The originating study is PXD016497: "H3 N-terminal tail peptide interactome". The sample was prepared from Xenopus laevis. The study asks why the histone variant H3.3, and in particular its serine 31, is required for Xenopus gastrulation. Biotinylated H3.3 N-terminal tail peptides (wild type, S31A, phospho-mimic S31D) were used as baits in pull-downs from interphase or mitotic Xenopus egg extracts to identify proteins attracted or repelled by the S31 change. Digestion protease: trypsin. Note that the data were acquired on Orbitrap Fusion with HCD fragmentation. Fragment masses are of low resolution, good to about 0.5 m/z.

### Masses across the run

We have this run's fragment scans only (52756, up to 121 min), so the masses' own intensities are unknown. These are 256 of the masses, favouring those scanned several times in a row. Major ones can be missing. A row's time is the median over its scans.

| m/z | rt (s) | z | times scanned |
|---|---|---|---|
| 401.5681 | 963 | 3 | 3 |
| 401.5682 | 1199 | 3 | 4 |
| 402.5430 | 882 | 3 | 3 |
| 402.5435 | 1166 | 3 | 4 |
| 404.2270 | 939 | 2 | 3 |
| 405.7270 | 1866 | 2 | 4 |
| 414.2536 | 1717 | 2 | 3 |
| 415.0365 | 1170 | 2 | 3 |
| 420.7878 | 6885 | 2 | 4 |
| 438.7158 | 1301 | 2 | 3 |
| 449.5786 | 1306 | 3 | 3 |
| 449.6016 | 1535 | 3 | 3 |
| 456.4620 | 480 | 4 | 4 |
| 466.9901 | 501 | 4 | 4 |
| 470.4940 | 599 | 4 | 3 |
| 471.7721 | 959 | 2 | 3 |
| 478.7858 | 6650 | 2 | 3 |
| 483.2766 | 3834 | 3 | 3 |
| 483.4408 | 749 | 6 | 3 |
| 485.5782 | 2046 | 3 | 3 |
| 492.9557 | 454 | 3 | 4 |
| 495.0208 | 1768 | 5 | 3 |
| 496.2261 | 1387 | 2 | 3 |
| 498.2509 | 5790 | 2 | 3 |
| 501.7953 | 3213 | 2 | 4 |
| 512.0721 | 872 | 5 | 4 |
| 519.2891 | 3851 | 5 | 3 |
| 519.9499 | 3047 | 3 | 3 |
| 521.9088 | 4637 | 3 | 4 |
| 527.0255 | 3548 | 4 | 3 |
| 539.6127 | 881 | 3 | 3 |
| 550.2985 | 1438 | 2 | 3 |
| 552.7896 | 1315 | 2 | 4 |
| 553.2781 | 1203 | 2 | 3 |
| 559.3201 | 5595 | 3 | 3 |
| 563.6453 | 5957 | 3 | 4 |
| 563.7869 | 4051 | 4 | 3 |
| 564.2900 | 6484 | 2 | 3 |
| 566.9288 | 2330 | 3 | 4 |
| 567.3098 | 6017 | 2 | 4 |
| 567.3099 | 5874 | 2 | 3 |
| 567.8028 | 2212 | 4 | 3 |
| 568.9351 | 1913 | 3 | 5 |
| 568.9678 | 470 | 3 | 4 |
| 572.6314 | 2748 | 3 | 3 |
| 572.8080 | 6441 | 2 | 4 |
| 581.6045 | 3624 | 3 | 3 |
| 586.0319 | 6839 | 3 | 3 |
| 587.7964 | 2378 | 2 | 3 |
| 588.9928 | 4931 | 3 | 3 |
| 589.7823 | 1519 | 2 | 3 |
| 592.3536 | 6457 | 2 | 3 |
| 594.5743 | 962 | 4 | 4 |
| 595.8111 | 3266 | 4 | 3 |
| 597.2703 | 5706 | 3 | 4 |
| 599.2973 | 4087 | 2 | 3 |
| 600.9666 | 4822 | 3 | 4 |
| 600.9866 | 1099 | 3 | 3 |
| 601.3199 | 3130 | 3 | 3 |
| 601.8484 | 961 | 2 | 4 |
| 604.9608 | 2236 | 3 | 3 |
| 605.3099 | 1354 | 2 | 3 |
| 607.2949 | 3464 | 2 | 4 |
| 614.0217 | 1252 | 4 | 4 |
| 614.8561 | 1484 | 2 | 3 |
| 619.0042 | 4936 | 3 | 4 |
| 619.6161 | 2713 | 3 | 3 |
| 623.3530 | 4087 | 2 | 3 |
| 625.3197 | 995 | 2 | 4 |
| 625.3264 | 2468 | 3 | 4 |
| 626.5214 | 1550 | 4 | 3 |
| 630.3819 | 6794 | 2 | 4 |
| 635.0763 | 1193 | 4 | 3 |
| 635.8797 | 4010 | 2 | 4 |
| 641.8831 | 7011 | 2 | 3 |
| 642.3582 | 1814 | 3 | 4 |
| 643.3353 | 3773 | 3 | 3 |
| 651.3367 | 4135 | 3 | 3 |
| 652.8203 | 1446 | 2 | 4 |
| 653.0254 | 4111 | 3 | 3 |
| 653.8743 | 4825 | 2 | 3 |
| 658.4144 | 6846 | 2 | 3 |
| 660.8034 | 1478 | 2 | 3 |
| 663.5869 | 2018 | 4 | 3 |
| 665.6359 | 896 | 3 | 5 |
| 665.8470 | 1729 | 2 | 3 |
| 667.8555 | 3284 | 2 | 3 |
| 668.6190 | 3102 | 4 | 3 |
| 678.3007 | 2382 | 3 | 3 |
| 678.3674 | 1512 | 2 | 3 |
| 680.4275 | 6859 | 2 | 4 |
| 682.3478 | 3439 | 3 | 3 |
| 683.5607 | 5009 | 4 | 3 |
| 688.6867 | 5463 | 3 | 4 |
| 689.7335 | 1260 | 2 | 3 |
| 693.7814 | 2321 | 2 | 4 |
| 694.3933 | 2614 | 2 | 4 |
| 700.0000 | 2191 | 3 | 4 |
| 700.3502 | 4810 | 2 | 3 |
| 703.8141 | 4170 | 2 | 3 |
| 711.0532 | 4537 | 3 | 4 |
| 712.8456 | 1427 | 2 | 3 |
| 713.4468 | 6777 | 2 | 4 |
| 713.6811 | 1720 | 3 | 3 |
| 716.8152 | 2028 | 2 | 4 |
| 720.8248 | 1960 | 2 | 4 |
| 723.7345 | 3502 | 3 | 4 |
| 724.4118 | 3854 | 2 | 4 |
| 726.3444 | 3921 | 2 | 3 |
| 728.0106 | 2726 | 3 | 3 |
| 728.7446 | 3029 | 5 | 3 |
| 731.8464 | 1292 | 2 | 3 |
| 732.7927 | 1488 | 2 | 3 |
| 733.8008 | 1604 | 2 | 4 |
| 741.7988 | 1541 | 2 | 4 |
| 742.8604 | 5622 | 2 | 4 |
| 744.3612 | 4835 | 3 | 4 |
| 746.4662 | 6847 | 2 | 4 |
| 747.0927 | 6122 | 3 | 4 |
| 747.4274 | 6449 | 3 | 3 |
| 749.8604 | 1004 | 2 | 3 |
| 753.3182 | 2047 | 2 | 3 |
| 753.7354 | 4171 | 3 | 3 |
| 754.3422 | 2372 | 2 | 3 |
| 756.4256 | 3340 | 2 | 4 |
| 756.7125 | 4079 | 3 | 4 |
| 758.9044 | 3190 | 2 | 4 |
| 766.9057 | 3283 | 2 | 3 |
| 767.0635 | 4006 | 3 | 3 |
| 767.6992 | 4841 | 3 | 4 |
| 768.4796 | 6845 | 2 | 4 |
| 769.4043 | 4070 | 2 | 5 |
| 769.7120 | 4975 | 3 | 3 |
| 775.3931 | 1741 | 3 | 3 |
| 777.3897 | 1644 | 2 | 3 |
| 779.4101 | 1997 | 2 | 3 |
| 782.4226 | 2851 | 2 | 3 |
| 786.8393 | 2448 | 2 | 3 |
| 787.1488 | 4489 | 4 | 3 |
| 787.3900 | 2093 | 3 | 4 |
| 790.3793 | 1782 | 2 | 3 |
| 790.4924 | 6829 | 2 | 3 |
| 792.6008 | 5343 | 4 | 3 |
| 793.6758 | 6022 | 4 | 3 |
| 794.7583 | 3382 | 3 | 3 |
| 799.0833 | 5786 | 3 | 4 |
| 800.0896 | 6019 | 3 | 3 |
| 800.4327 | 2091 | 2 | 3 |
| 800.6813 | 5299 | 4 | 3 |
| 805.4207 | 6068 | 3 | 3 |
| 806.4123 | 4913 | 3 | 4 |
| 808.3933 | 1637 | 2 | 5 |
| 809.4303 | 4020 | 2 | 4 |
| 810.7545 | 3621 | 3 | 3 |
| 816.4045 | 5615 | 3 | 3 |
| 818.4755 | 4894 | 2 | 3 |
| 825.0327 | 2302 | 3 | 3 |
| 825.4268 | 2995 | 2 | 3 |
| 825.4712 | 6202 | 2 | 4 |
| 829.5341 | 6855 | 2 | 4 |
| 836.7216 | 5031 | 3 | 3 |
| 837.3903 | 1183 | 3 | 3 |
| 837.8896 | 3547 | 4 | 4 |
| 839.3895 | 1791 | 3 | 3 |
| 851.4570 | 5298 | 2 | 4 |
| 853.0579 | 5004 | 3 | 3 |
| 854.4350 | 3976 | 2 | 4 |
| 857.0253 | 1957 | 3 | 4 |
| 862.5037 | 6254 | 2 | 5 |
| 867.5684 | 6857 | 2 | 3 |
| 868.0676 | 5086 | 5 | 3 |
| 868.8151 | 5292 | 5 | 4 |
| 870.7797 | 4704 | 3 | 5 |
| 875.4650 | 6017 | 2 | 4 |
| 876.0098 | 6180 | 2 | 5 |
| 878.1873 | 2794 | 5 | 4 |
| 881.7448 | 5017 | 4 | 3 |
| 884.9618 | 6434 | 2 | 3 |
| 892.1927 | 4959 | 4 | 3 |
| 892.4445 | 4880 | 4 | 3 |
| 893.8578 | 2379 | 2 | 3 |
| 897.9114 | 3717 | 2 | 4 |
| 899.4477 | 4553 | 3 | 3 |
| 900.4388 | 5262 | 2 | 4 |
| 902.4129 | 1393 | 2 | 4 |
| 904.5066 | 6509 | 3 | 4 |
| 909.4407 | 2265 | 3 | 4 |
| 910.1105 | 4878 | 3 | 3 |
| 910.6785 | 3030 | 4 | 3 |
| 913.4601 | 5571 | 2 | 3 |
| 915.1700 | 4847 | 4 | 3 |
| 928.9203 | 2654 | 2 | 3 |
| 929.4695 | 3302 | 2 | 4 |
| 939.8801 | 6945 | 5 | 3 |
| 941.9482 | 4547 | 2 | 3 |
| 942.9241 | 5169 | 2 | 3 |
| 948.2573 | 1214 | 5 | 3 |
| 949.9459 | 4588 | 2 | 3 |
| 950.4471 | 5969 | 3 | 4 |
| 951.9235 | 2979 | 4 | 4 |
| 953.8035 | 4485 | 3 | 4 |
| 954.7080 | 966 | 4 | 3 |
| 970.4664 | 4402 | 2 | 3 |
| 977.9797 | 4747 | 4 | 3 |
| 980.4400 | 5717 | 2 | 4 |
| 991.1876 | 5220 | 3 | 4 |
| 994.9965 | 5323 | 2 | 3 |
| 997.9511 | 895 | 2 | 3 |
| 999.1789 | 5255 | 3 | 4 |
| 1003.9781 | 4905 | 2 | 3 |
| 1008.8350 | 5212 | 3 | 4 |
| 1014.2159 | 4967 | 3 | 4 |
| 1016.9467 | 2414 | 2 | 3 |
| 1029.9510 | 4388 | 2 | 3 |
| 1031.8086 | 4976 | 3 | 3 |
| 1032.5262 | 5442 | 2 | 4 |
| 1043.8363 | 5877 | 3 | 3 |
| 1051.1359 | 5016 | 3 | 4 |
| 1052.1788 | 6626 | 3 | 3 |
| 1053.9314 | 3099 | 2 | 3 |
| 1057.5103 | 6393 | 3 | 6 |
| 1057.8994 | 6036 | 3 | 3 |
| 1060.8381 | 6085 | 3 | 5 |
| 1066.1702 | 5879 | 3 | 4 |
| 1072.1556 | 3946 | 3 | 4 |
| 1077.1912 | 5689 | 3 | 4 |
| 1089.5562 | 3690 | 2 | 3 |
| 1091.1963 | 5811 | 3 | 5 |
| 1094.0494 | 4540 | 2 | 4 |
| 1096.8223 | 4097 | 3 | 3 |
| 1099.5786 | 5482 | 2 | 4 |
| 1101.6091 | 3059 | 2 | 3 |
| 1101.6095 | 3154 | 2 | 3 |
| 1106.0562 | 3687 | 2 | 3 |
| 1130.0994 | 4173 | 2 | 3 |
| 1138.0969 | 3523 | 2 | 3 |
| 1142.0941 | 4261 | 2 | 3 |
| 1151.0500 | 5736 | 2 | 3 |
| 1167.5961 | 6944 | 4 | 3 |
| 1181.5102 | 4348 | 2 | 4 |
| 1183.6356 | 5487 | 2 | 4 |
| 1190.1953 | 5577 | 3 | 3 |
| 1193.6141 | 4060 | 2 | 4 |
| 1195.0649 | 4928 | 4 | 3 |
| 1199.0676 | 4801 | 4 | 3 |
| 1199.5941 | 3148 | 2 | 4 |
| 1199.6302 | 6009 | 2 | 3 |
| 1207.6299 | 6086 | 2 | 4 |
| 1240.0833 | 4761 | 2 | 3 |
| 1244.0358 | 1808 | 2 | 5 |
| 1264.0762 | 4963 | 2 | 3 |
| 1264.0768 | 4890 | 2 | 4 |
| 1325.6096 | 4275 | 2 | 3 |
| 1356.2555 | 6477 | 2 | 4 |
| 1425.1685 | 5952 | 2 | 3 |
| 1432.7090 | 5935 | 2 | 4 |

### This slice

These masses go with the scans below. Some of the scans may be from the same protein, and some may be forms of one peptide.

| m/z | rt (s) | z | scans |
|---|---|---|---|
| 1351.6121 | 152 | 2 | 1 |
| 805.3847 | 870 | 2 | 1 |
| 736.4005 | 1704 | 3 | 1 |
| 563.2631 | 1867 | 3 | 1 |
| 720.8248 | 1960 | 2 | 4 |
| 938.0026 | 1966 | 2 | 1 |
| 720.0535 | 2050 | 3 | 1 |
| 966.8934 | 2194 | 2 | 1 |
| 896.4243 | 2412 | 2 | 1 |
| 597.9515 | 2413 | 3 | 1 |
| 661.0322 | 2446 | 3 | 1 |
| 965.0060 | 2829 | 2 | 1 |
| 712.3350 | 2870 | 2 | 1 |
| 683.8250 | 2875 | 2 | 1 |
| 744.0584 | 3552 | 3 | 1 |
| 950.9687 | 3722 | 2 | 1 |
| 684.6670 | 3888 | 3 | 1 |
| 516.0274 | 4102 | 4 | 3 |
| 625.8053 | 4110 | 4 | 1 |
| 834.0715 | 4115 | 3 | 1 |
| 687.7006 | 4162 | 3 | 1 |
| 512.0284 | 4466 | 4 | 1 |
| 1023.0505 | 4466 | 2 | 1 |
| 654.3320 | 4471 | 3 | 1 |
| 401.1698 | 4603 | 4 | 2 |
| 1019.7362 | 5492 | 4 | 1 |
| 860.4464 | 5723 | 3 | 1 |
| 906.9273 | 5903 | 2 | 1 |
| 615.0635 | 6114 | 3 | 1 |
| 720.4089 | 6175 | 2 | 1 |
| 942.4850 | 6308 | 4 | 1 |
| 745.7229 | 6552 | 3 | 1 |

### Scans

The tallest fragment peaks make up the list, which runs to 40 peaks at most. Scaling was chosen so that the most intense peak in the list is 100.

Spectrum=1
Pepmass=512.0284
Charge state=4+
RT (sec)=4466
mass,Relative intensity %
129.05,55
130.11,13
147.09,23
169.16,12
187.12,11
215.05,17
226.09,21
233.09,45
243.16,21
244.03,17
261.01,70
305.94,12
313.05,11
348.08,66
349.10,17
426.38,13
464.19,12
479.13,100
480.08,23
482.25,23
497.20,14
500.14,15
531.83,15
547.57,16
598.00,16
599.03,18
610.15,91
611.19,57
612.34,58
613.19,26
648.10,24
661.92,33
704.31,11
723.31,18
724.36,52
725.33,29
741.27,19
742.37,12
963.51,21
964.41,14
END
Top hit: FLVHNIKELEVLMMSNK
Est. probability: 0.99
Source protein: 60S ribosomal protein L32 (XELAEV_18023939mg, A0A974D5Y4)
Annotation:
129.05 → y1-H2O
147.09 → y1
233.09 → a2
261.01 → y2 or b2
348.08 → y3
479.13 → y4
480.08 → y4 M+1
482.25 → b8-H2O++
497.20 → b4
610.15 → y5
612.34 → b10++
661.92 → b11++
723.31 → y6
724.36 → b6
725.33 → b6 M+1

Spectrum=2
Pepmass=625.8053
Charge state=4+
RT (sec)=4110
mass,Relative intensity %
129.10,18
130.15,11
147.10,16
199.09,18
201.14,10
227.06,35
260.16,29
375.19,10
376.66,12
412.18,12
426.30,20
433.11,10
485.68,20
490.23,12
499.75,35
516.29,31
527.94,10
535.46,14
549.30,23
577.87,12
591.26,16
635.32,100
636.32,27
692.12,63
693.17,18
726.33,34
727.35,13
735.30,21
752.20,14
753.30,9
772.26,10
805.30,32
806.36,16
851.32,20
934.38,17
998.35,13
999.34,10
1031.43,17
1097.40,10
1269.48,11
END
Top hit: SQDHFHVFVGDLSPEITTDDIK
Est. probability: 0.99
Source protein: Cytotoxic granule associated RNA binding protein TIA1 (tia1.L, Q68EU5)
Annotation:
129.10 → y1-H2O
147.10 → y1
260.16 → y2
375.19 → y3
376.66 → b6++
426.30 → b7++
490.23 → y4
499.75 → b8++
516.29 → y9++
549.30 → b9++
577.87 → b10++
591.26 → y5
635.32 → b11++
692.12 → y6 or b12++
726.33 → b13-H2O++
735.30 → b13++
752.20 → b6
753.30 → b6 M+1
805.30 → y7
806.36 → y7 M+1
851.32 → b7
934.38 → y8
998.35 → b8
999.34 → b8 M+1
1031.43 → y9
1097.40 → b9
1269.48 → b11

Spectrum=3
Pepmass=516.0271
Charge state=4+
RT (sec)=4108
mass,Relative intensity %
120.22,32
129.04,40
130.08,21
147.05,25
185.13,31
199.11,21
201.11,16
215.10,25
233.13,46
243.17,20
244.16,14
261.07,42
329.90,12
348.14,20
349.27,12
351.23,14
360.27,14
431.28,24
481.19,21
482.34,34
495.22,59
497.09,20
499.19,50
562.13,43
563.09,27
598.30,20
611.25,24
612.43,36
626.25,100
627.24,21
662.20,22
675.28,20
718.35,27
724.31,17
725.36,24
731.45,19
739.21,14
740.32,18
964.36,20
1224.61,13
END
Compared with scan 1, the neutral mass is about 15.99 Da heavier. Shared peaks include that scan's b4, b6, b10++, b11++, y1 and y3. Moved by the same mass: that scan's y4 to 495.22, y5 to 626.25, y6 to 739.21.
Top hit: FLVHNIKELEVLMM(+15.99)SNK
Est. probability: 0.85
Lower-ranked matches: FLVHNIKELEVLM(+15.99)MSNK (prob. 0.15)
Localization is not certain.
Source protein: 60S ribosomal protein L32 (XELAEV_18023939mg, A0A974D5Y4)
Annotation under the best match:
129.04 → y1-H2O
147.05 → y1
233.13 → a2
243.17 → b2-H2O or y2-H2O
261.07 → y2 or b2
348.14 → y3
360.27 → b3
482.34 → b8-H2O++
495.22 → y4
497.09 → b4
611.25 → b5
612.43 → b10++
626.25 → y5
627.24 → y5 M+1
662.20 → b11++
718.35 → b12++
724.31 → b6
739.21 → y6

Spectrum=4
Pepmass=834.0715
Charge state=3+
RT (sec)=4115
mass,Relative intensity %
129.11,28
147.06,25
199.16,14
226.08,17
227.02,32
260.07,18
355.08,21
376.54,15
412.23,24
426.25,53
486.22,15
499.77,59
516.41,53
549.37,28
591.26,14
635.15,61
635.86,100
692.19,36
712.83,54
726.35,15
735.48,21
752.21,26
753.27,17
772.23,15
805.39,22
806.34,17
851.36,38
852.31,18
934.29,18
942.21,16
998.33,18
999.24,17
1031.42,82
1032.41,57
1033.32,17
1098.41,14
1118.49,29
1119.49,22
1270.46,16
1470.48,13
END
The same neutral mass as scan 2, in a different charge state and at about the same time. Shared peaks include scan 2's b13++, y1, y2, y5, y7, y8, y9 and y9++.
Top hit: SQDHFHVFVGDLSPEITTDDIK
Est. probability: 0.99
Source protein: Cytotoxic granule associated RNA binding protein TIA1 (tia1.L, Q68EU5)
Annotation:
147.06 → y1
260.07 → y2
376.54 → b6++
426.25 → b7++
499.77 → b8++
516.41 → y9++
549.37 → b9++
591.26 → y5
635.15 → b11++
692.19 → y6
726.35 → b13-H2O++
735.48 → b13++
752.21 → b6
805.39 → y7
851.36 → b7
852.31 → b7 M+1
934.29 → y8
998.33 → b8
1031.42 → y9
1032.41 → y9 M+1
1118.49 → y10
1119.49 → y10 M+1

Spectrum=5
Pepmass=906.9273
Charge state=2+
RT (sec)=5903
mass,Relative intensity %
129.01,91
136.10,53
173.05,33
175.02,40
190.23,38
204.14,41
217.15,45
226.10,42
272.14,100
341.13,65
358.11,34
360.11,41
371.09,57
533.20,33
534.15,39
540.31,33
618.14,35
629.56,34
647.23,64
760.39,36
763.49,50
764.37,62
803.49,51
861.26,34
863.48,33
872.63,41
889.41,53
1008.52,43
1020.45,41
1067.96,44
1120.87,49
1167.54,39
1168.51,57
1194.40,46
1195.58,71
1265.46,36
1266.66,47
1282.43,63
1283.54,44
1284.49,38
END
Top hit: ATNPFDFMENISLEGK
Est. probability: 0.99
Source protein: ribonucleoside-diphosphate reductase (rrm2b.S, Q8AVY2)
Annotation:
129.01 → y1-H2O
173.05 → b2
204.14 → y2
533.20 → y5
760.39 → y7
889.41 → y8
1020.45 → y9
1167.54 → y10
1282.43 → y11
1283.54 → y11 M+1

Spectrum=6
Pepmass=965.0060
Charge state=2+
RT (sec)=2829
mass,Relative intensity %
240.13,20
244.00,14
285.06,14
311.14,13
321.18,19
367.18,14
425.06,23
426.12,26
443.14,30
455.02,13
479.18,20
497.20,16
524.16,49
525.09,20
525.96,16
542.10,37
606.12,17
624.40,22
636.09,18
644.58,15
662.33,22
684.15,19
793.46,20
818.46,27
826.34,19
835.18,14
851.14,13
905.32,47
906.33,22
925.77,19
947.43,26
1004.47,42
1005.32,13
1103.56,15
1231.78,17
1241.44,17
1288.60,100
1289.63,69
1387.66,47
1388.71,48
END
Top hit: EQANVVGGAVVSGVNQVSSK
Est. probability: 0.99
Source protein: a variant or close relative of Gamma-synuclein (XELAEV_18034947mg, A0A974CET7)
Annotation:
240.13 → b2-H2O
311.14 → b3-H2O
321.18 → y3
425.06 → b4-H2O
426.12 → b4-NH3
443.14 → b4
524.16 → b5-H2O
542.10 → b5
662.33 → y6
818.46 → y8
826.34 → b9
905.32 → y9
906.33 → y9 M+1
1004.47 → y10
1005.32 → y10 M+1
1103.56 → y11
1231.78 → y13
1288.60 → y14
1289.63 → y14 M+1
1387.66 → y15
1388.71 → y15 M+1

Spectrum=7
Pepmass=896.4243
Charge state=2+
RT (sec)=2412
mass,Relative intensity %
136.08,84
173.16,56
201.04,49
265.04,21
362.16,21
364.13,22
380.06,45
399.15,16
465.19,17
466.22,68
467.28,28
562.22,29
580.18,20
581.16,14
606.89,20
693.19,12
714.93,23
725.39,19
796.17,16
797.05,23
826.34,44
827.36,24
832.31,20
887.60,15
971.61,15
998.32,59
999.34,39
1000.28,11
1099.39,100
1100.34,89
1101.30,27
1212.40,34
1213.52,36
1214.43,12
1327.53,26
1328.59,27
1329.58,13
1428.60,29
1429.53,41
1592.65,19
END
Top hit: SLYTDITGDTSGDYRK
Est. probability: 0.99
Source protein: Annexin (anxa11.S, Q641H0)
Annotation:
136.08 → imm. Y
173.16 → a2
201.04 → b2
364.13 → b3
465.19 → b4
466.22 → y3
467.28 → y3 M+1
562.22 → b5-H2O
580.18 → b5
606.89 → y11++
693.19 → b6
714.93 → y13++
725.39 → y6
796.17 → y14++
826.34 → y7
827.36 → y7 M+1
887.60 → prec-H2O++
998.32 → y9
999.34 → y9 M+1
1099.39 → y10
1212.40 → y11
1327.53 → y12
1328.59 → y12 M+1
1428.60 → y13

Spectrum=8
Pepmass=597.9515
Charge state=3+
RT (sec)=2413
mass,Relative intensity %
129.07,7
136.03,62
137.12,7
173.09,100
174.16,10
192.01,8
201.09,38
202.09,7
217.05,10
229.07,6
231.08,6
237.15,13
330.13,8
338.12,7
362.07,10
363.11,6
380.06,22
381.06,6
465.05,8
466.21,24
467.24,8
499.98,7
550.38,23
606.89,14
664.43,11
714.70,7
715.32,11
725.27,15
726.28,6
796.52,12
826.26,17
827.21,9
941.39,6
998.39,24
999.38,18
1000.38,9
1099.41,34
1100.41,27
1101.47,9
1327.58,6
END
Same neutral mass as scan 7, at another charge and at about the same time. The peaks in common include that scan's y6, y7, y9, y10, y11++, y12, y13++ and y14++.
Top hit: SLYTDITGDTSGDYRK
Est. probability: 0.99
Source protein: Annexin (anxa11.S, Q641H0)
Annotation:
129.07 → y1-H2O
136.03 → imm. Y
173.09 → a2
201.09 → b2
465.05 → b4
466.21 → y3
467.24 → y3 M+1
499.98 → y9++
550.38 → y10++
606.89 → y11++
664.43 → y12++
715.32 → y13++
725.27 → y6
726.28 → y6 M+1
796.52 → y14++
826.26 → y7
827.21 → y7 M+1
941.39 → y8
998.39 → y9
999.38 → y9 M+1
1099.41 → y10
1100.41 → y10 M+1
1327.58 → y12

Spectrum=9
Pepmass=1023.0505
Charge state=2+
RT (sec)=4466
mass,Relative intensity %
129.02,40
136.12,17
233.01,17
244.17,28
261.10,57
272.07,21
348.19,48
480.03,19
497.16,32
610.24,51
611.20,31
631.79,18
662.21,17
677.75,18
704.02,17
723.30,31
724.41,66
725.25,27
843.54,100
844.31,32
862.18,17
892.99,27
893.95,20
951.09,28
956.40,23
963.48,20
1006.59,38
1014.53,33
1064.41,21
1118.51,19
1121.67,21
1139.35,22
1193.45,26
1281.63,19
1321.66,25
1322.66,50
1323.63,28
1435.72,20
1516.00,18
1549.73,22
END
Same neutral mass as scan 1, in a different charge state and at about the same time. The peaks in common include scan 1's b4, b6, y3, y5 and y6.
Top hit: FLVHNIKELEVLMMSNK
Est. probability: 0.99
Source protein: 60S ribosomal protein L32 (XELAEV_18023939mg, A0A974D5Y4)
Annotation:
129.02 → y1-H2O
233.01 → a2
244.17 → y2-NH3 or b2-NH3
261.10 → y2 or b2
348.19 → y3
497.16 → b4
610.24 → y5
723.30 → y6
724.41 → b6
725.25 → b6 M+1
843.54 → y14++
892.99 → y15++ or b15++
963.48 → b8-H2O
1064.41 → y9
1193.45 → y10
1321.66 → y11
1322.66 → b11
1323.63 → b11 M+1
1435.72 → b12
1549.73 → b13-NH3

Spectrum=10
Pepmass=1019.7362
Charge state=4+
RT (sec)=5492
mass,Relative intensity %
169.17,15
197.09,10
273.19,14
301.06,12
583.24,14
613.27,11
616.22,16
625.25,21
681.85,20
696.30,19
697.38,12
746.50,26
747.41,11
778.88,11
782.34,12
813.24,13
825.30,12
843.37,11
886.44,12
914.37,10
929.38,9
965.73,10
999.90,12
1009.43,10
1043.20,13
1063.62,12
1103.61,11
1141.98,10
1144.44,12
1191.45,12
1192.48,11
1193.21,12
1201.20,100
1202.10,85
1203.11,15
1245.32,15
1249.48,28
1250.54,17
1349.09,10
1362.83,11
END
Top hit: NWGSIKEAFSEIEAIPVEEQIETTETTEATEEEHAK
Est. probability: 0.90
Source protein: Intracellular hyaluronan-binding protein 4.L (habp4.L, Q6PB22)
Annotation:
273.19 → a2
301.06 → b2
613.27 → y5
625.25 → b11++
681.85 → b12++
746.50 → b13++
825.30 → y7-H2O
843.37 → y7
886.44 → b8
914.37 → y8
1043.20 → y9
1144.44 → y10
1201.20 → y21++
1245.32 → y11
1249.48 → b11

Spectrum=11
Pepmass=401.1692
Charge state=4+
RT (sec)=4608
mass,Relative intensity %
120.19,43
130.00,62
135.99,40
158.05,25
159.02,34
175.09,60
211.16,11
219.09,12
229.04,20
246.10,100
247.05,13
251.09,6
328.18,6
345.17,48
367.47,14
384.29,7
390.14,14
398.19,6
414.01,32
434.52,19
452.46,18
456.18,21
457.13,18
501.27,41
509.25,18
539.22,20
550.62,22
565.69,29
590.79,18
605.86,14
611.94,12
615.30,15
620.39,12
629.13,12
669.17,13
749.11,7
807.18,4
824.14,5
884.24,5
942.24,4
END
Top hit: no peptide assigned

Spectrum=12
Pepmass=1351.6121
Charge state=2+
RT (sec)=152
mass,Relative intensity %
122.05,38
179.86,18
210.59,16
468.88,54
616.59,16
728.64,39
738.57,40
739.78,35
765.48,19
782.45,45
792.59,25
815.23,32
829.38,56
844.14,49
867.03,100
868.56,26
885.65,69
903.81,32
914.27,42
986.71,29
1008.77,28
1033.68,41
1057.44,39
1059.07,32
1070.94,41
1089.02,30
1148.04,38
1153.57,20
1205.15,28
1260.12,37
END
Top hit: unknown

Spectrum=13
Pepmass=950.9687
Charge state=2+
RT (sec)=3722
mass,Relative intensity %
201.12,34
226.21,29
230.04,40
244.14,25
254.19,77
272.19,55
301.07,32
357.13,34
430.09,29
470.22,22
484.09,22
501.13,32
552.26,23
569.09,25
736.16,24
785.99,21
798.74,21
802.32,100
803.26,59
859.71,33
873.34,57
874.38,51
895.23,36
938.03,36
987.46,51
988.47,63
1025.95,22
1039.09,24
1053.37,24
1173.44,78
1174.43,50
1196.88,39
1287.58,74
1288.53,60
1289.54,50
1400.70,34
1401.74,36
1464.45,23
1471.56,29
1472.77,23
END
Top hit: TQAEALNWNAPSQAFPR
Est. probability: 0.99
Source protein: Tubulin-specific chaperone D (tbcd.L, A0A1L8EUQ4)
Annotation:
230.04 → b2
254.19 → y2-H2O
272.19 → y2
301.07 → b3
430.09 → b4
484.09 → b5-NH3
501.13 → b5
736.16 → y13++
802.32 → y7
803.26 → y7 M+1
873.34 → y8
987.46 → y9
1173.44 → y10
1174.43 → y10 M+1
1287.58 → y11
1288.53 → y11 M+1
1400.70 → y12
1401.74 → y12 M+1
1471.56 → y13

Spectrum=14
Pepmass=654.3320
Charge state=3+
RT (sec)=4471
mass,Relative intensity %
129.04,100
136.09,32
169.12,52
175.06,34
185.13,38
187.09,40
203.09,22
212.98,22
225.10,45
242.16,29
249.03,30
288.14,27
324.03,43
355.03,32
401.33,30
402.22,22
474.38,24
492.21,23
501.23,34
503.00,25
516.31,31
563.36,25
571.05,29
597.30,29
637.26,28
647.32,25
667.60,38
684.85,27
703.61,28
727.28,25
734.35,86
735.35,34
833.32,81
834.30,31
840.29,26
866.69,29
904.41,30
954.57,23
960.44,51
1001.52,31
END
Top hit: SHVSVSFTDPAVSMDLLR
Est. probability: 0.99
Source protein: Deoxynucleotidyltransferase terminal-interacting protein 1 (XELAEV_18046529mg, A0A974BTH0)
Annotation:
175.06 → y1
225.10 → b2
288.14 → y2
324.03 → b3 or y5++
401.33 → y3
492.21 → b5-H2O or y9-H2O++
501.23 → y9++
516.31 → y4
597.30 → b6
647.32 → y5
727.28 → b7-NH3
734.35 → y6
735.35 → y6 M+1
833.32 → y7
834.30 → y7 M+1
904.41 → y8
960.44 → b9
1001.52 → y9

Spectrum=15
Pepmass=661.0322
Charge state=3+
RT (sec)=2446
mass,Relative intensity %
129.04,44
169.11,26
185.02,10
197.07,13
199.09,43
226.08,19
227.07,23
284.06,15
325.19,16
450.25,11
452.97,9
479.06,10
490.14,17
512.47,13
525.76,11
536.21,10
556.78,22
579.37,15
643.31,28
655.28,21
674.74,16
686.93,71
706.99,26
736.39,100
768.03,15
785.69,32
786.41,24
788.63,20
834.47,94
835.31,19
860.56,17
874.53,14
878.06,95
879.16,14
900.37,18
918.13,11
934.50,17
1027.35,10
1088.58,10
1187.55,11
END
Top hit: LLSPVVSQISAPQSNRER
Est. probability: 0.99
Source protein: Nuclear pore complex protein Nup93 (nup93, Q7ZX96)
Annotation:
199.09 → a2
227.07 → b2
556.78 → y15+++
579.37 → y10++
643.31 → y11++ or y5-H2O
655.28 → prec-H2O+++
686.93 → y12++
736.39 → y13++
785.69 → y14++
834.47 → y15++
878.06 → y16++
934.50 → y17++

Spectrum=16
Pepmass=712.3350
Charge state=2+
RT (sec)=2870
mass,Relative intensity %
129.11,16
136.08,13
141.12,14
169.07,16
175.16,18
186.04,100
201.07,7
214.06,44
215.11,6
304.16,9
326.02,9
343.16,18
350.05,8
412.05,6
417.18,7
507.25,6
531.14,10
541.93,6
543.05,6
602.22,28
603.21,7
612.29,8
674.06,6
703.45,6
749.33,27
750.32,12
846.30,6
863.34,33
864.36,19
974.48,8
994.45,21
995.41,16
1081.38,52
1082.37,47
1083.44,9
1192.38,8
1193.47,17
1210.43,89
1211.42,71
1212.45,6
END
Top hit: NVESMNFANIER
Est. probability: 0.99
Source protein: a variant or close relative of Dihydrolipoyllysine-residue succinyltransferase component of 2-oxoglutarate dehydrogenase complex, mitochondrial (dlst.L, A0A8J0TJJ4)
Annotation:
175.16 → y1
186.04 → a2
214.06 → b2
304.16 → y2
326.02 → b3-NH3
343.16 → b3
412.05 → b4-H2O
417.18 → y3
531.14 → y4
602.22 → y5
603.21 → y5 M+1
703.45 → prec-H2O++
749.33 → y6
750.32 → y6 M+1
846.30 → y7-NH3
863.34 → y7
864.36 → y7 M+1
994.45 → y8
995.41 → y8 M+1
1081.38 → y9
1192.38 → y10-H2O
1193.47 → y10-NH3
1210.43 → y10
1211.42 → y10 M+1

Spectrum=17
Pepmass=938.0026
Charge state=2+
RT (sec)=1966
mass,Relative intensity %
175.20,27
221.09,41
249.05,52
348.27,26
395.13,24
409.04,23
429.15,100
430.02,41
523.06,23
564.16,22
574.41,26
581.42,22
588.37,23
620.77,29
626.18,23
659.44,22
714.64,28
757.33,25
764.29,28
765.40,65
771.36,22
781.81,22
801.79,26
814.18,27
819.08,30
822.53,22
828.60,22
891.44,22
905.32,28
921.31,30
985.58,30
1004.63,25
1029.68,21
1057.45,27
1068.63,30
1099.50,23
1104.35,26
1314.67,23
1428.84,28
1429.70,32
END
Top hit: TFVVGGNTDVKVTQPGQK
Est. probability: 0.99
Source protein: Intracellular hyaluronan-binding protein 4.L (habp4.L, Q6PB22)
Annotation:
221.09 → a2
249.05 → b2
348.27 → b3
429.15 → y4
757.33 → y7
764.29 → y15++
814.18 → y16++
891.44 → b9
1099.50 → y10
1314.67 → y12
1429.70 → b14-NH3

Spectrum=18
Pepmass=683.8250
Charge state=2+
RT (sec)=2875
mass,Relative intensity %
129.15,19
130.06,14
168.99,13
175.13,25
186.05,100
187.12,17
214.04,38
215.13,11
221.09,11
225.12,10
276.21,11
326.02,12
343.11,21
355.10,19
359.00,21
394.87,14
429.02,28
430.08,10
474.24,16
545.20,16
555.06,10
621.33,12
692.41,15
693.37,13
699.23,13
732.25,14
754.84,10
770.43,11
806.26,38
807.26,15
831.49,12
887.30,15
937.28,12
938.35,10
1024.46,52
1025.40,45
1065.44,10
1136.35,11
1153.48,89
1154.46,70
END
Top hit: NVESMNFAGIER
Est. probability: 0.99
Source protein: Dihydrolipoyllysine-residue succinyltransferase component of 2-oxoglutarate dehydrogenase complex, mitochondrial (dlst.L, A0A8J0TJJ4)
Annotation:
175.13 → y1
186.05 → a2
214.04 → b2
326.02 → b3-NH3
343.11 → b3
474.24 → y4
545.20 → y5
692.41 → y6
806.26 → y7
807.26 → y7 M+1
937.28 → y8
1024.46 → y9
1153.48 → y10
1154.46 → y10 M+1

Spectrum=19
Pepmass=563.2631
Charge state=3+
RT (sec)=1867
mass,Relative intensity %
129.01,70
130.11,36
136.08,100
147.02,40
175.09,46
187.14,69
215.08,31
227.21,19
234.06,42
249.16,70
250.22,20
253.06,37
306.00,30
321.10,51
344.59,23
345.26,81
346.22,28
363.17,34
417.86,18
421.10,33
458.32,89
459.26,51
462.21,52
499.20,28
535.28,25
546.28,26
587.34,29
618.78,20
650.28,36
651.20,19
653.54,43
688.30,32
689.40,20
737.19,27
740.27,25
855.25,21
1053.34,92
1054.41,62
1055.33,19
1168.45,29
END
Top hit: ITPAHDPTDYDVGMR
Est. probability: 0.99
Source protein: Valine--tRNA ligase (vars1.S, Q5U5C2)
Annotation:
136.08 → imm. Y
175.09 → y1
187.14 → a2
215.08 → b2
306.00 → y2
363.17 → y3
462.21 → y4
653.54 → y11++
737.19 → y13++
740.27 → y6
855.25 → y7
1053.34 → y9
1054.41 → y9 M+1
1168.45 → y10

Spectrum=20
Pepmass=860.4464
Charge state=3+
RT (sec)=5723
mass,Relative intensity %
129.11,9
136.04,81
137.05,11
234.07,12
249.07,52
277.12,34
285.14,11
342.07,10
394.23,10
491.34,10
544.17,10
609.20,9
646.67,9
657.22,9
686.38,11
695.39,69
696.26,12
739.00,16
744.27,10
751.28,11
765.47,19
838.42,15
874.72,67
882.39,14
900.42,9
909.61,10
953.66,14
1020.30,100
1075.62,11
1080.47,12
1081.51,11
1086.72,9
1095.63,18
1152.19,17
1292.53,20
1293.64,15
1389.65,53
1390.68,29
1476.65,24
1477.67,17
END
Top hit: LYIGNLSENVSPPDLESLFKESK
Est. probability: 0.99
Source protein: Insulin-like growth factor 2 mRNA-binding protein 3-B (igf2bp3-b, O57526)
Annotation:
129.11 → y1-H2O
136.04 → imm. Y
234.07 → y2
249.07 → a2
277.12 → b2
491.34 → y4
544.17 → b5-NH3
646.67 → y11++
657.22 → b6-NH3
686.38 → y12-H2O++
695.39 → y12++
739.00 → y13++
744.27 → b7-NH3
751.28 → y6
838.42 → y7
953.66 → y17++
1080.47 → y9
1095.63 → y20++
1152.19 → y21++
1292.53 → y11
1293.64 → y11 M+1
1389.65 → y12
1390.68 → y12 M+1
1476.65 → y13
1477.67 → y13 M+1

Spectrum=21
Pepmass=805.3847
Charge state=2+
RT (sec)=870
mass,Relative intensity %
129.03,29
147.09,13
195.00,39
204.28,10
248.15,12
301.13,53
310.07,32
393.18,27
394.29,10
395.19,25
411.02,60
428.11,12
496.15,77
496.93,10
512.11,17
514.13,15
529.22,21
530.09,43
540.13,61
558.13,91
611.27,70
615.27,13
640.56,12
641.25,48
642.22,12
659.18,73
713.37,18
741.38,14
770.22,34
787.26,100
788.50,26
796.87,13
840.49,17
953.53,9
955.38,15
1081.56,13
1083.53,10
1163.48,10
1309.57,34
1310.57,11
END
Top hit: KYTCNGCGIRFGYK
Est. probability: 0.90
Source protein: Uncharacterized protein (XELAEV_18044153mg, A0A974BXY8)
Annotation:
129.03 → y1-H2O
147.09 → y1
310.07 → y2
393.18 → b3
394.29 → b3 M+1
496.15 → b4
514.13 → y4
558.13 → y10++
741.38 → y13++
770.22 → b7
840.49 → y7

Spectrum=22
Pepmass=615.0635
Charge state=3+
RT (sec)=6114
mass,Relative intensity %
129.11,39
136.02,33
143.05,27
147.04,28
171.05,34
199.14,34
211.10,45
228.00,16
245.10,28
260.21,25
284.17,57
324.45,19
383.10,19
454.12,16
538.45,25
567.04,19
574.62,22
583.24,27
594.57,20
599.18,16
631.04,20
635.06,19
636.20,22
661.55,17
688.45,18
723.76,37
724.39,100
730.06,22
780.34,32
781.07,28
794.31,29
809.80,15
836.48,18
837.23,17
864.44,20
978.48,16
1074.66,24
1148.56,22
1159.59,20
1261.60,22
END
Top hit: GLLLPSRLPDVVPLILK
Est. probability: 0.90
Source protein: Tubulin-specific chaperone D (tbcd.L, A0A1L8EUQ4)
Annotation:
129.11 → y1-H2O
143.05 → a2
147.04 → y1
171.05 → b2
199.14 → b4++
260.21 → y2
284.17 → b3
583.24 → y5
631.04 → b12++
724.39 → y13++
780.34 → y14++

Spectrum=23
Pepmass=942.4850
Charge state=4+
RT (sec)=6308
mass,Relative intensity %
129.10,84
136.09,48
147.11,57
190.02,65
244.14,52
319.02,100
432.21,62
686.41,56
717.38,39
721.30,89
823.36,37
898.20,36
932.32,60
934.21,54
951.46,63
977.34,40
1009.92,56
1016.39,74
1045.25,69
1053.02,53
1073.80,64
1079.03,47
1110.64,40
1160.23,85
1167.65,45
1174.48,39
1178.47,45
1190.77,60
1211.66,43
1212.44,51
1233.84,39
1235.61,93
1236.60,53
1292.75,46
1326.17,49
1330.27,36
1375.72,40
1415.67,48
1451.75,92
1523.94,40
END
Top hit: VVSGHLQPSLVDLCTEAAERLDDKNVSDLWVMVK
Est. probability: 0.90
Source protein: Nuclear pore complex protein Nup93 (nup93, Q7ZX96)
Annotation:
129.10 → y1-H2O
147.11 → y1
717.38 → y12++
721.30 → b7
977.34 → y8
1009.92 → y17++
1016.39 → y27+++
1045.25 → y18++
1160.23 → y20++
1167.65 → b22++
1190.77 → y10
1211.66 → y21++
1523.94 → y27++

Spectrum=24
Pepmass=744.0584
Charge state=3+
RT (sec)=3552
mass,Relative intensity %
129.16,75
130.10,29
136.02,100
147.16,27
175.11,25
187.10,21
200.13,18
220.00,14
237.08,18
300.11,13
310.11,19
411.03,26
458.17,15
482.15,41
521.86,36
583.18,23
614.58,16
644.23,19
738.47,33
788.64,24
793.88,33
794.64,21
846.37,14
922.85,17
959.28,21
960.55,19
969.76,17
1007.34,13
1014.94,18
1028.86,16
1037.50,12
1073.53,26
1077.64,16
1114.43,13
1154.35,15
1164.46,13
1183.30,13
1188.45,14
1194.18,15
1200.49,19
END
Top hit: RGTITDAPNFDALRDAEVLR
Est. probability: 0.90
Source protein: Annexin (anxa11.S, Q641H0)
Annotation:
129.16 → a1
175.11 → y1
521.86 → y9++
644.23 → b6
738.47 → prec-H2O+++
793.88 → y14++
922.85 → b17++
1028.86 → b19++ or y19-H2O++
1037.50 → y19++
1073.53 → b10
1188.45 → b11

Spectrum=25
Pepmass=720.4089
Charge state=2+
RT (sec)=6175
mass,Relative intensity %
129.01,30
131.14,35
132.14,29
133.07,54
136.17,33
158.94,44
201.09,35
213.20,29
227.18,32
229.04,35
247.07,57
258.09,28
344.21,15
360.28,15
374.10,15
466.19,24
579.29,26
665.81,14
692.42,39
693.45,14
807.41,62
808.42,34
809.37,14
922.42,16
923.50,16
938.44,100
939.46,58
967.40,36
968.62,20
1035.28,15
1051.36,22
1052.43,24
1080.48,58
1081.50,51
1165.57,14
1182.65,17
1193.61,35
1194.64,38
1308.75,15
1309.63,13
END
Top hit: SAVEDPRVLLLDL
Est. probability: 0.99
Source protein: Dihydrolipoyllysine-residue succinyltransferase component of 2-oxoglutarate dehydrogenase complex, mitochondrial (dlst.L, A0A8J0TJJ4)
Annotation:
131.14 → a2
158.94 → b2
247.07 → y2
258.09 → b3
360.28 → y3
938.44 → y8
939.46 → y8 M+1
967.40 → b9
1080.48 → b10
1165.57 → y10-NH3 or a11
1182.65 → y10
1193.61 → b11
1308.75 → b12
1309.63 → b12 M+1

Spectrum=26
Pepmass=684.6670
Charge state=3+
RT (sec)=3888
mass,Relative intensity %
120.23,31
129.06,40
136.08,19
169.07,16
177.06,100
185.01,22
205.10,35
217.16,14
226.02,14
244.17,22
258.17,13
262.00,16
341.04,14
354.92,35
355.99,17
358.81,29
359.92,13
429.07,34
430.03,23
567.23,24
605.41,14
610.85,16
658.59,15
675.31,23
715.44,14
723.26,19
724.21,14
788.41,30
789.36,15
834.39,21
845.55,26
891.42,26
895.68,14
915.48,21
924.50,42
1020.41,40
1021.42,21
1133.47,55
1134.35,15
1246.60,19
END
Top hit: GFGTDEQAIIECLGNRSNK
Est. probability: 0.99
Source protein: Annexin (anxa11.S, Q641H0)
Annotation:
120.23 → imm. F
129.06 → y1-H2O
177.06 → a2
205.10 → b2
244.17 → b3-H2O or y2-NH3
262.00 → b3
341.04 → y9+++
567.23 → y10++
675.31 → y6
723.26 → y13++
788.41 → y7
789.36 → y7 M+1
845.55 → y15++
891.42 → y8
915.48 → y17-H2O++
924.50 → y17++
1020.41 → y9
1021.42 → y9 M+1
1133.47 → y10
1134.35 → y10 M+1
1246.60 → y11

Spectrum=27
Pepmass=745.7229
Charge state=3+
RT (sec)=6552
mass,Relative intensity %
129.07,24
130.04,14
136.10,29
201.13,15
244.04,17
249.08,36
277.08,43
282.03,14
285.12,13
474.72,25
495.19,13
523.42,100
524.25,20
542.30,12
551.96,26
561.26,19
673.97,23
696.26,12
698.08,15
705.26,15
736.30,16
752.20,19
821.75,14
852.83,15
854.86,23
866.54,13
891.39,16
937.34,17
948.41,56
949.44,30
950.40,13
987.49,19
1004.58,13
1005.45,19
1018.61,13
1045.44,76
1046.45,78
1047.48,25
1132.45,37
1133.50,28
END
Compared with scan 20, the neutral mass is about 344.17 Da lighter. The peaks in common include scan 20's b2. Shifted by that mass, divided by the ion's charge: that scan's y9 to 736.30 (y6 here), y11 to 948.41 (y8 here), y11++ to 474.72 (y8++ here), y12 to 1045.44 (y9 here), y12++ to 523.42 (y9++ here).
Top hit: LYIGNLSENVSPPDLESLFK
Est. probability: 0.90
Source protein: Insulin-like growth factor 2 mRNA-binding protein 3-B (igf2bp3-b, O57526)
Annotation:
129.07 → y1-H2O
136.10 → imm. Y
249.08 → a2
277.08 → b2
474.72 → y8++
523.42 → y9++
561.26 → b5
736.30 → y6
948.41 → y8
949.44 → y8 M+1
1045.44 → y9
1132.45 → y10
1133.50 → y10 M+1

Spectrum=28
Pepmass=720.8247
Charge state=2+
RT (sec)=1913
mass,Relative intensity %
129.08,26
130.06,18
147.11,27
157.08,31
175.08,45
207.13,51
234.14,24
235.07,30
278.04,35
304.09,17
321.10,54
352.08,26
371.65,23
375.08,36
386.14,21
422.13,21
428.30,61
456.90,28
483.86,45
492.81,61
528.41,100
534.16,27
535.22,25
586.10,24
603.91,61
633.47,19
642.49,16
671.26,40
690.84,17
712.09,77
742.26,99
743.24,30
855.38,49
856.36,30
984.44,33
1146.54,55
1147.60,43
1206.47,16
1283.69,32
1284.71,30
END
Top hit: SFC(+47.98)AEIAHNVSSK
Est. probability: 0.90
Source protein: 60S ribosomal protein L32 (XELAEV_18023939mg, A0A974D5Y4)
Annotation:
129.08 → y1-H2O
147.11 → y1
207.13 → a2
234.14 → y2
235.07 → b2
304.09 → y3-NH3
321.10 → y3
371.65 → y7++
386.14 → b3
428.30 → y8++
456.90 → b4
492.81 → y9++
528.41 → y10++
534.16 → y5
586.10 → b5
603.91 → y11++
671.26 → y6
712.09 → prec-H2O++
742.26 → y7
743.24 → y7 M+1
855.38 → y8
856.36 → y8 M+1
984.44 → y9
1206.47 → y11

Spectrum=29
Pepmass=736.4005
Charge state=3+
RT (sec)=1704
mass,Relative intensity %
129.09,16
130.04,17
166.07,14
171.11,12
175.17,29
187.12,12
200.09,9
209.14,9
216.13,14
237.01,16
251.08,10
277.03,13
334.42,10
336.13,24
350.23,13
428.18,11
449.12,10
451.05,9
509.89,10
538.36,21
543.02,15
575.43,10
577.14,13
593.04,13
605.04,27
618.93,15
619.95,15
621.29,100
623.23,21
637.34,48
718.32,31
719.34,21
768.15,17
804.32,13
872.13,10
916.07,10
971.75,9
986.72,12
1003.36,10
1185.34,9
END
Top hit: unassigned

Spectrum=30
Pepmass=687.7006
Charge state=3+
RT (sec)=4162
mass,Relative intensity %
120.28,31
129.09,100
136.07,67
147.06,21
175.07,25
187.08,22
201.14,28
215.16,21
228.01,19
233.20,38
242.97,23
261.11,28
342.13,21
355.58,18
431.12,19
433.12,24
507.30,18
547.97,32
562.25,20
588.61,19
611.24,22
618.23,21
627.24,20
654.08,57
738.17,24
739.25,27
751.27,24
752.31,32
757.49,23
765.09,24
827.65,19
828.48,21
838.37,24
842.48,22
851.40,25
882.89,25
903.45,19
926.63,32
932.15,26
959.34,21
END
Same neutral mass as scan 3, at another charge. A modification may sit on another residue here, which would move the fragments between the two sites. Shared peaks include scan 3's b5, y1 and y6.
Top hit: FLVHNIKELEVLM(+15.99)MSNK
Est. probability: 0.65
Lower-ranked matches: FLVHNIKELEVLMM(+15.99)SNK (prob. 0.35)
Localization is not certain.
Source protein: 60S ribosomal protein L32 (XELAEV_18023939mg, A0A974D5Y4)
Annotation under the best match:
129.09 → y1-H2O
147.06 → y1
233.20 → a2
261.11 → y2 or b2
342.13 → b3-H2O
547.97 → b9++
611.24 → b5
739.25 → y6
838.37 → y7
842.48 → y14-H2O++
851.40 → y14++

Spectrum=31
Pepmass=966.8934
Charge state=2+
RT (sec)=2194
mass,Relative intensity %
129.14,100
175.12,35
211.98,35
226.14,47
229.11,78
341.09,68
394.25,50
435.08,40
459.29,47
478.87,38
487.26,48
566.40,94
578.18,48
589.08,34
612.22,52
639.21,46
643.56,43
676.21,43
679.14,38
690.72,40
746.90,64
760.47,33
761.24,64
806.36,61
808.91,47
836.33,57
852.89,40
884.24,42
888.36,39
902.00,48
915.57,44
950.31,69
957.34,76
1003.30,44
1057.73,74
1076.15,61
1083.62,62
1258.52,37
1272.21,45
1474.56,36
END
Top hit: NNLSENEEDYHYCFR
Est. probability: 0.90
Source protein: Intracellular hyaluronan-binding protein 4.L (habp4.L, Q6PB22)
Annotation:
175.12 → y1
211.98 → b2-NH3
229.11 → b2
852.89 → y13++
888.36 → y6
1003.30 → y7

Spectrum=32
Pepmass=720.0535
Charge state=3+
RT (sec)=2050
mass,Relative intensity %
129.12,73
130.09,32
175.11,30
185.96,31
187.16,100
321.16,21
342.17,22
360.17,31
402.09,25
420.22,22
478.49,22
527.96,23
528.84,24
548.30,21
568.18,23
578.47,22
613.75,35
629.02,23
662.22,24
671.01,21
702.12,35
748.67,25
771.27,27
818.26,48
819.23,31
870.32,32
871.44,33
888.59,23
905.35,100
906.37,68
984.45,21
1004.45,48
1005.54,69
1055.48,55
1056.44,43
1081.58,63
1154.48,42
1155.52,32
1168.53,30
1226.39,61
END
Against scan 6, the neutral mass is about 229.14 Da heavier. Shared peaks include that scan's y3, y6, y8, y9 and y10. Shifted by that mass: that scan's b5 to 771.27 (b7 here), b9 to 1055.48 (b11 here).
Top hit: TKEQANVVGGAVVSGVNQVSSK
Est. probability: 0.99
Source protein: a variant or close relative of Gamma-synuclein (XELAEV_18034947mg, A0A974CET7)
Annotation:
321.16 → y3
402.09 → y4-H2O
420.22 → y4
527.96 → b11++
548.30 → y5
662.22 → y6
671.01 → b14++
748.67 → b16++
771.27 → b7
818.26 → y8
819.23 → y8 M+1
870.32 → b8
905.35 → y9
906.37 → y9 M+1
984.45 → b10
1004.45 → y10
1055.48 → b11
1056.44 → b11 M+1
1154.48 → b12
1155.52 → b12 M+1

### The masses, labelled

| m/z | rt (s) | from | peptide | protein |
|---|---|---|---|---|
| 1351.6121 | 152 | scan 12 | no label | - |
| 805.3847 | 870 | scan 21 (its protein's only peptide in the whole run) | KYTCNGCGIRFGYK | Uncharacterized protein (A0A974BXY8) (rests on one peptide) |
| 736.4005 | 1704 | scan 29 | no label | - |
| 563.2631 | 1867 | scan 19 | ITPAHDPTDYDVGMR | vars1.S |
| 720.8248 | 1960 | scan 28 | SFC(+47.98)AEIAHNVSSK | 60S ribosomal protein L32 (A0A974D5Y4) |
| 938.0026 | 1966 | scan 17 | TFVVGGNTDVKVTQPGQK | habp4.L |
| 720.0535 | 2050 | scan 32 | TKEQANVVGGAVVSGVNQVSSK | a variant or close relative of Gamma-synuclein (A0A974CET7) |
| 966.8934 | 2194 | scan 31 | NNLSENEEDYHYCFR | habp4.L |
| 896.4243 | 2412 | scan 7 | SLYTDITGDTSGDYRK | anxa11.S |
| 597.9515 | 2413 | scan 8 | SLYTDITGDTSGDYRK | anxa11.S |
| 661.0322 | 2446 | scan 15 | LLSPVVSQISAPQSNRER | nup93 |
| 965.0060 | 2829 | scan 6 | EQANVVGGAVVSGVNQVSSK | a variant or close relative of Gamma-synuclein (A0A974CET7) |
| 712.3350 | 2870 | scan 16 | NVESMNFANIER | a variant or close relative of dlst.L |
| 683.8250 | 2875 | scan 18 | NVESMNFAGIER | dlst.L |
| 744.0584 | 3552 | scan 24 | RGTITDAPNFDALRDAEVLR | anxa11.S |
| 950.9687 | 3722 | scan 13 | TQAEALNWNAPSQAFPR | tbcd.L |
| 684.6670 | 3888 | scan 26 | GFGTDEQAIIECLGNRSNK | anxa11.S |
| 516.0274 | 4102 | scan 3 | FLVHNIKELEVLMM(+15.99)SNK (site uncertain) | 60S ribosomal protein L32 (A0A974D5Y4) |
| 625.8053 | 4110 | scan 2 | SQDHFHVFVGDLSPEITTDDIK | tia1.L |
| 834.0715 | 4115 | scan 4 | SQDHFHVFVGDLSPEITTDDIK | tia1.L |
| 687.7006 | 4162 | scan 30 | FLVHNIKELEVLM(+15.99)MSNK (site uncertain) | 60S ribosomal protein L32 (A0A974D5Y4) |
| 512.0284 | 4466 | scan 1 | FLVHNIKELEVLMMSNK | 60S ribosomal protein L32 (A0A974D5Y4) |
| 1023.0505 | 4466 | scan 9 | FLVHNIKELEVLMMSNK | 60S ribosomal protein L32 (A0A974D5Y4) |
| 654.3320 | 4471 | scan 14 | SHVSVSFTDPAVSMDLLR | Deoxynucleotidyltransferase terminal-interacting protein 1 (A0A974BTH0) |
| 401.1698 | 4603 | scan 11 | no label | - |
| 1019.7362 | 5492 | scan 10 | NWGSIKEAFSEIEAIPVEEQIETTETTEATEEEHAK | habp4.L |
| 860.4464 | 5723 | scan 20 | LYIGNLSENVSPPDLESLFKESK | igf2bp3-b |
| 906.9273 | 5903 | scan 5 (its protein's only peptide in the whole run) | ATNPFDFMENISLEGK | rrm2b.S (rests on one peptide) |
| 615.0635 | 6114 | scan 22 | GLLLPSRLPDVVPLILK | tbcd.L |
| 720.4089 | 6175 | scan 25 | SAVEDPRVLLLDL | dlst.L |
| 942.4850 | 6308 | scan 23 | VVSGHLQPSLVDLCTEAAERLDDKNVSDLWVMVK | nup93 |
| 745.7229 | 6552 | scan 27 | LYIGNLSENVSPPDLESLFK | igf2bp3-b |

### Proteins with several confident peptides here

- Scans 1, 3, 9, 28 and 30: 2 peptides of 60S ribosomal protein L32 (XELAEV_18023939mg, A0A974D5Y4). These scans cover residues 109-138 of its 167 residues.
- Scans 6 and 32: 2 peptides of Gamma-synuclein (XELAEV_18034947mg, A0A974CET7) or of its close relatives.
- Scans 7, 8, 24 and 26: 3 peptides of Annexin (anxa11.S, Q641H0). These scans cover residues 188-207, 212-230 and 477-492 of its 502 residues.
- Scans 10, 17 and 31: 3 peptides of Intracellular hyaluronan-binding protein 4.L (habp4.L, Q6PB22). These scans cover residues 108-125, 239-274 and 328-342 of its 404 residues.
- Scans 13 and 22: 2 peptides of Tubulin-specific chaperone D (tbcd.L, A0A1L8EUQ4). These scans cover residues 426-442 and 947-963 of its 1187 residues.
- Scans 15 and 23: 2 peptides of Nuclear pore complex protein Nup93 (nup93, Q7ZX96). These scans cover residues 196-229 and 646-663 of its 820 residues.
- Scans 16, 18 and 25: 3 peptides of Dihydrolipoyllysine-residue succinyltransferase component of 2-oxoglutarate dehydrogenase complex, mitochondrial (dlst.L, A0A8J0TJJ4) or of its close relatives.
- Scans 20 and 27: 2 peptides of Insulin-like growth factor 2 mRNA-binding protein 3-B (igf2bp3-b, O57526). These scans cover residues 4-26 of its 593 residues.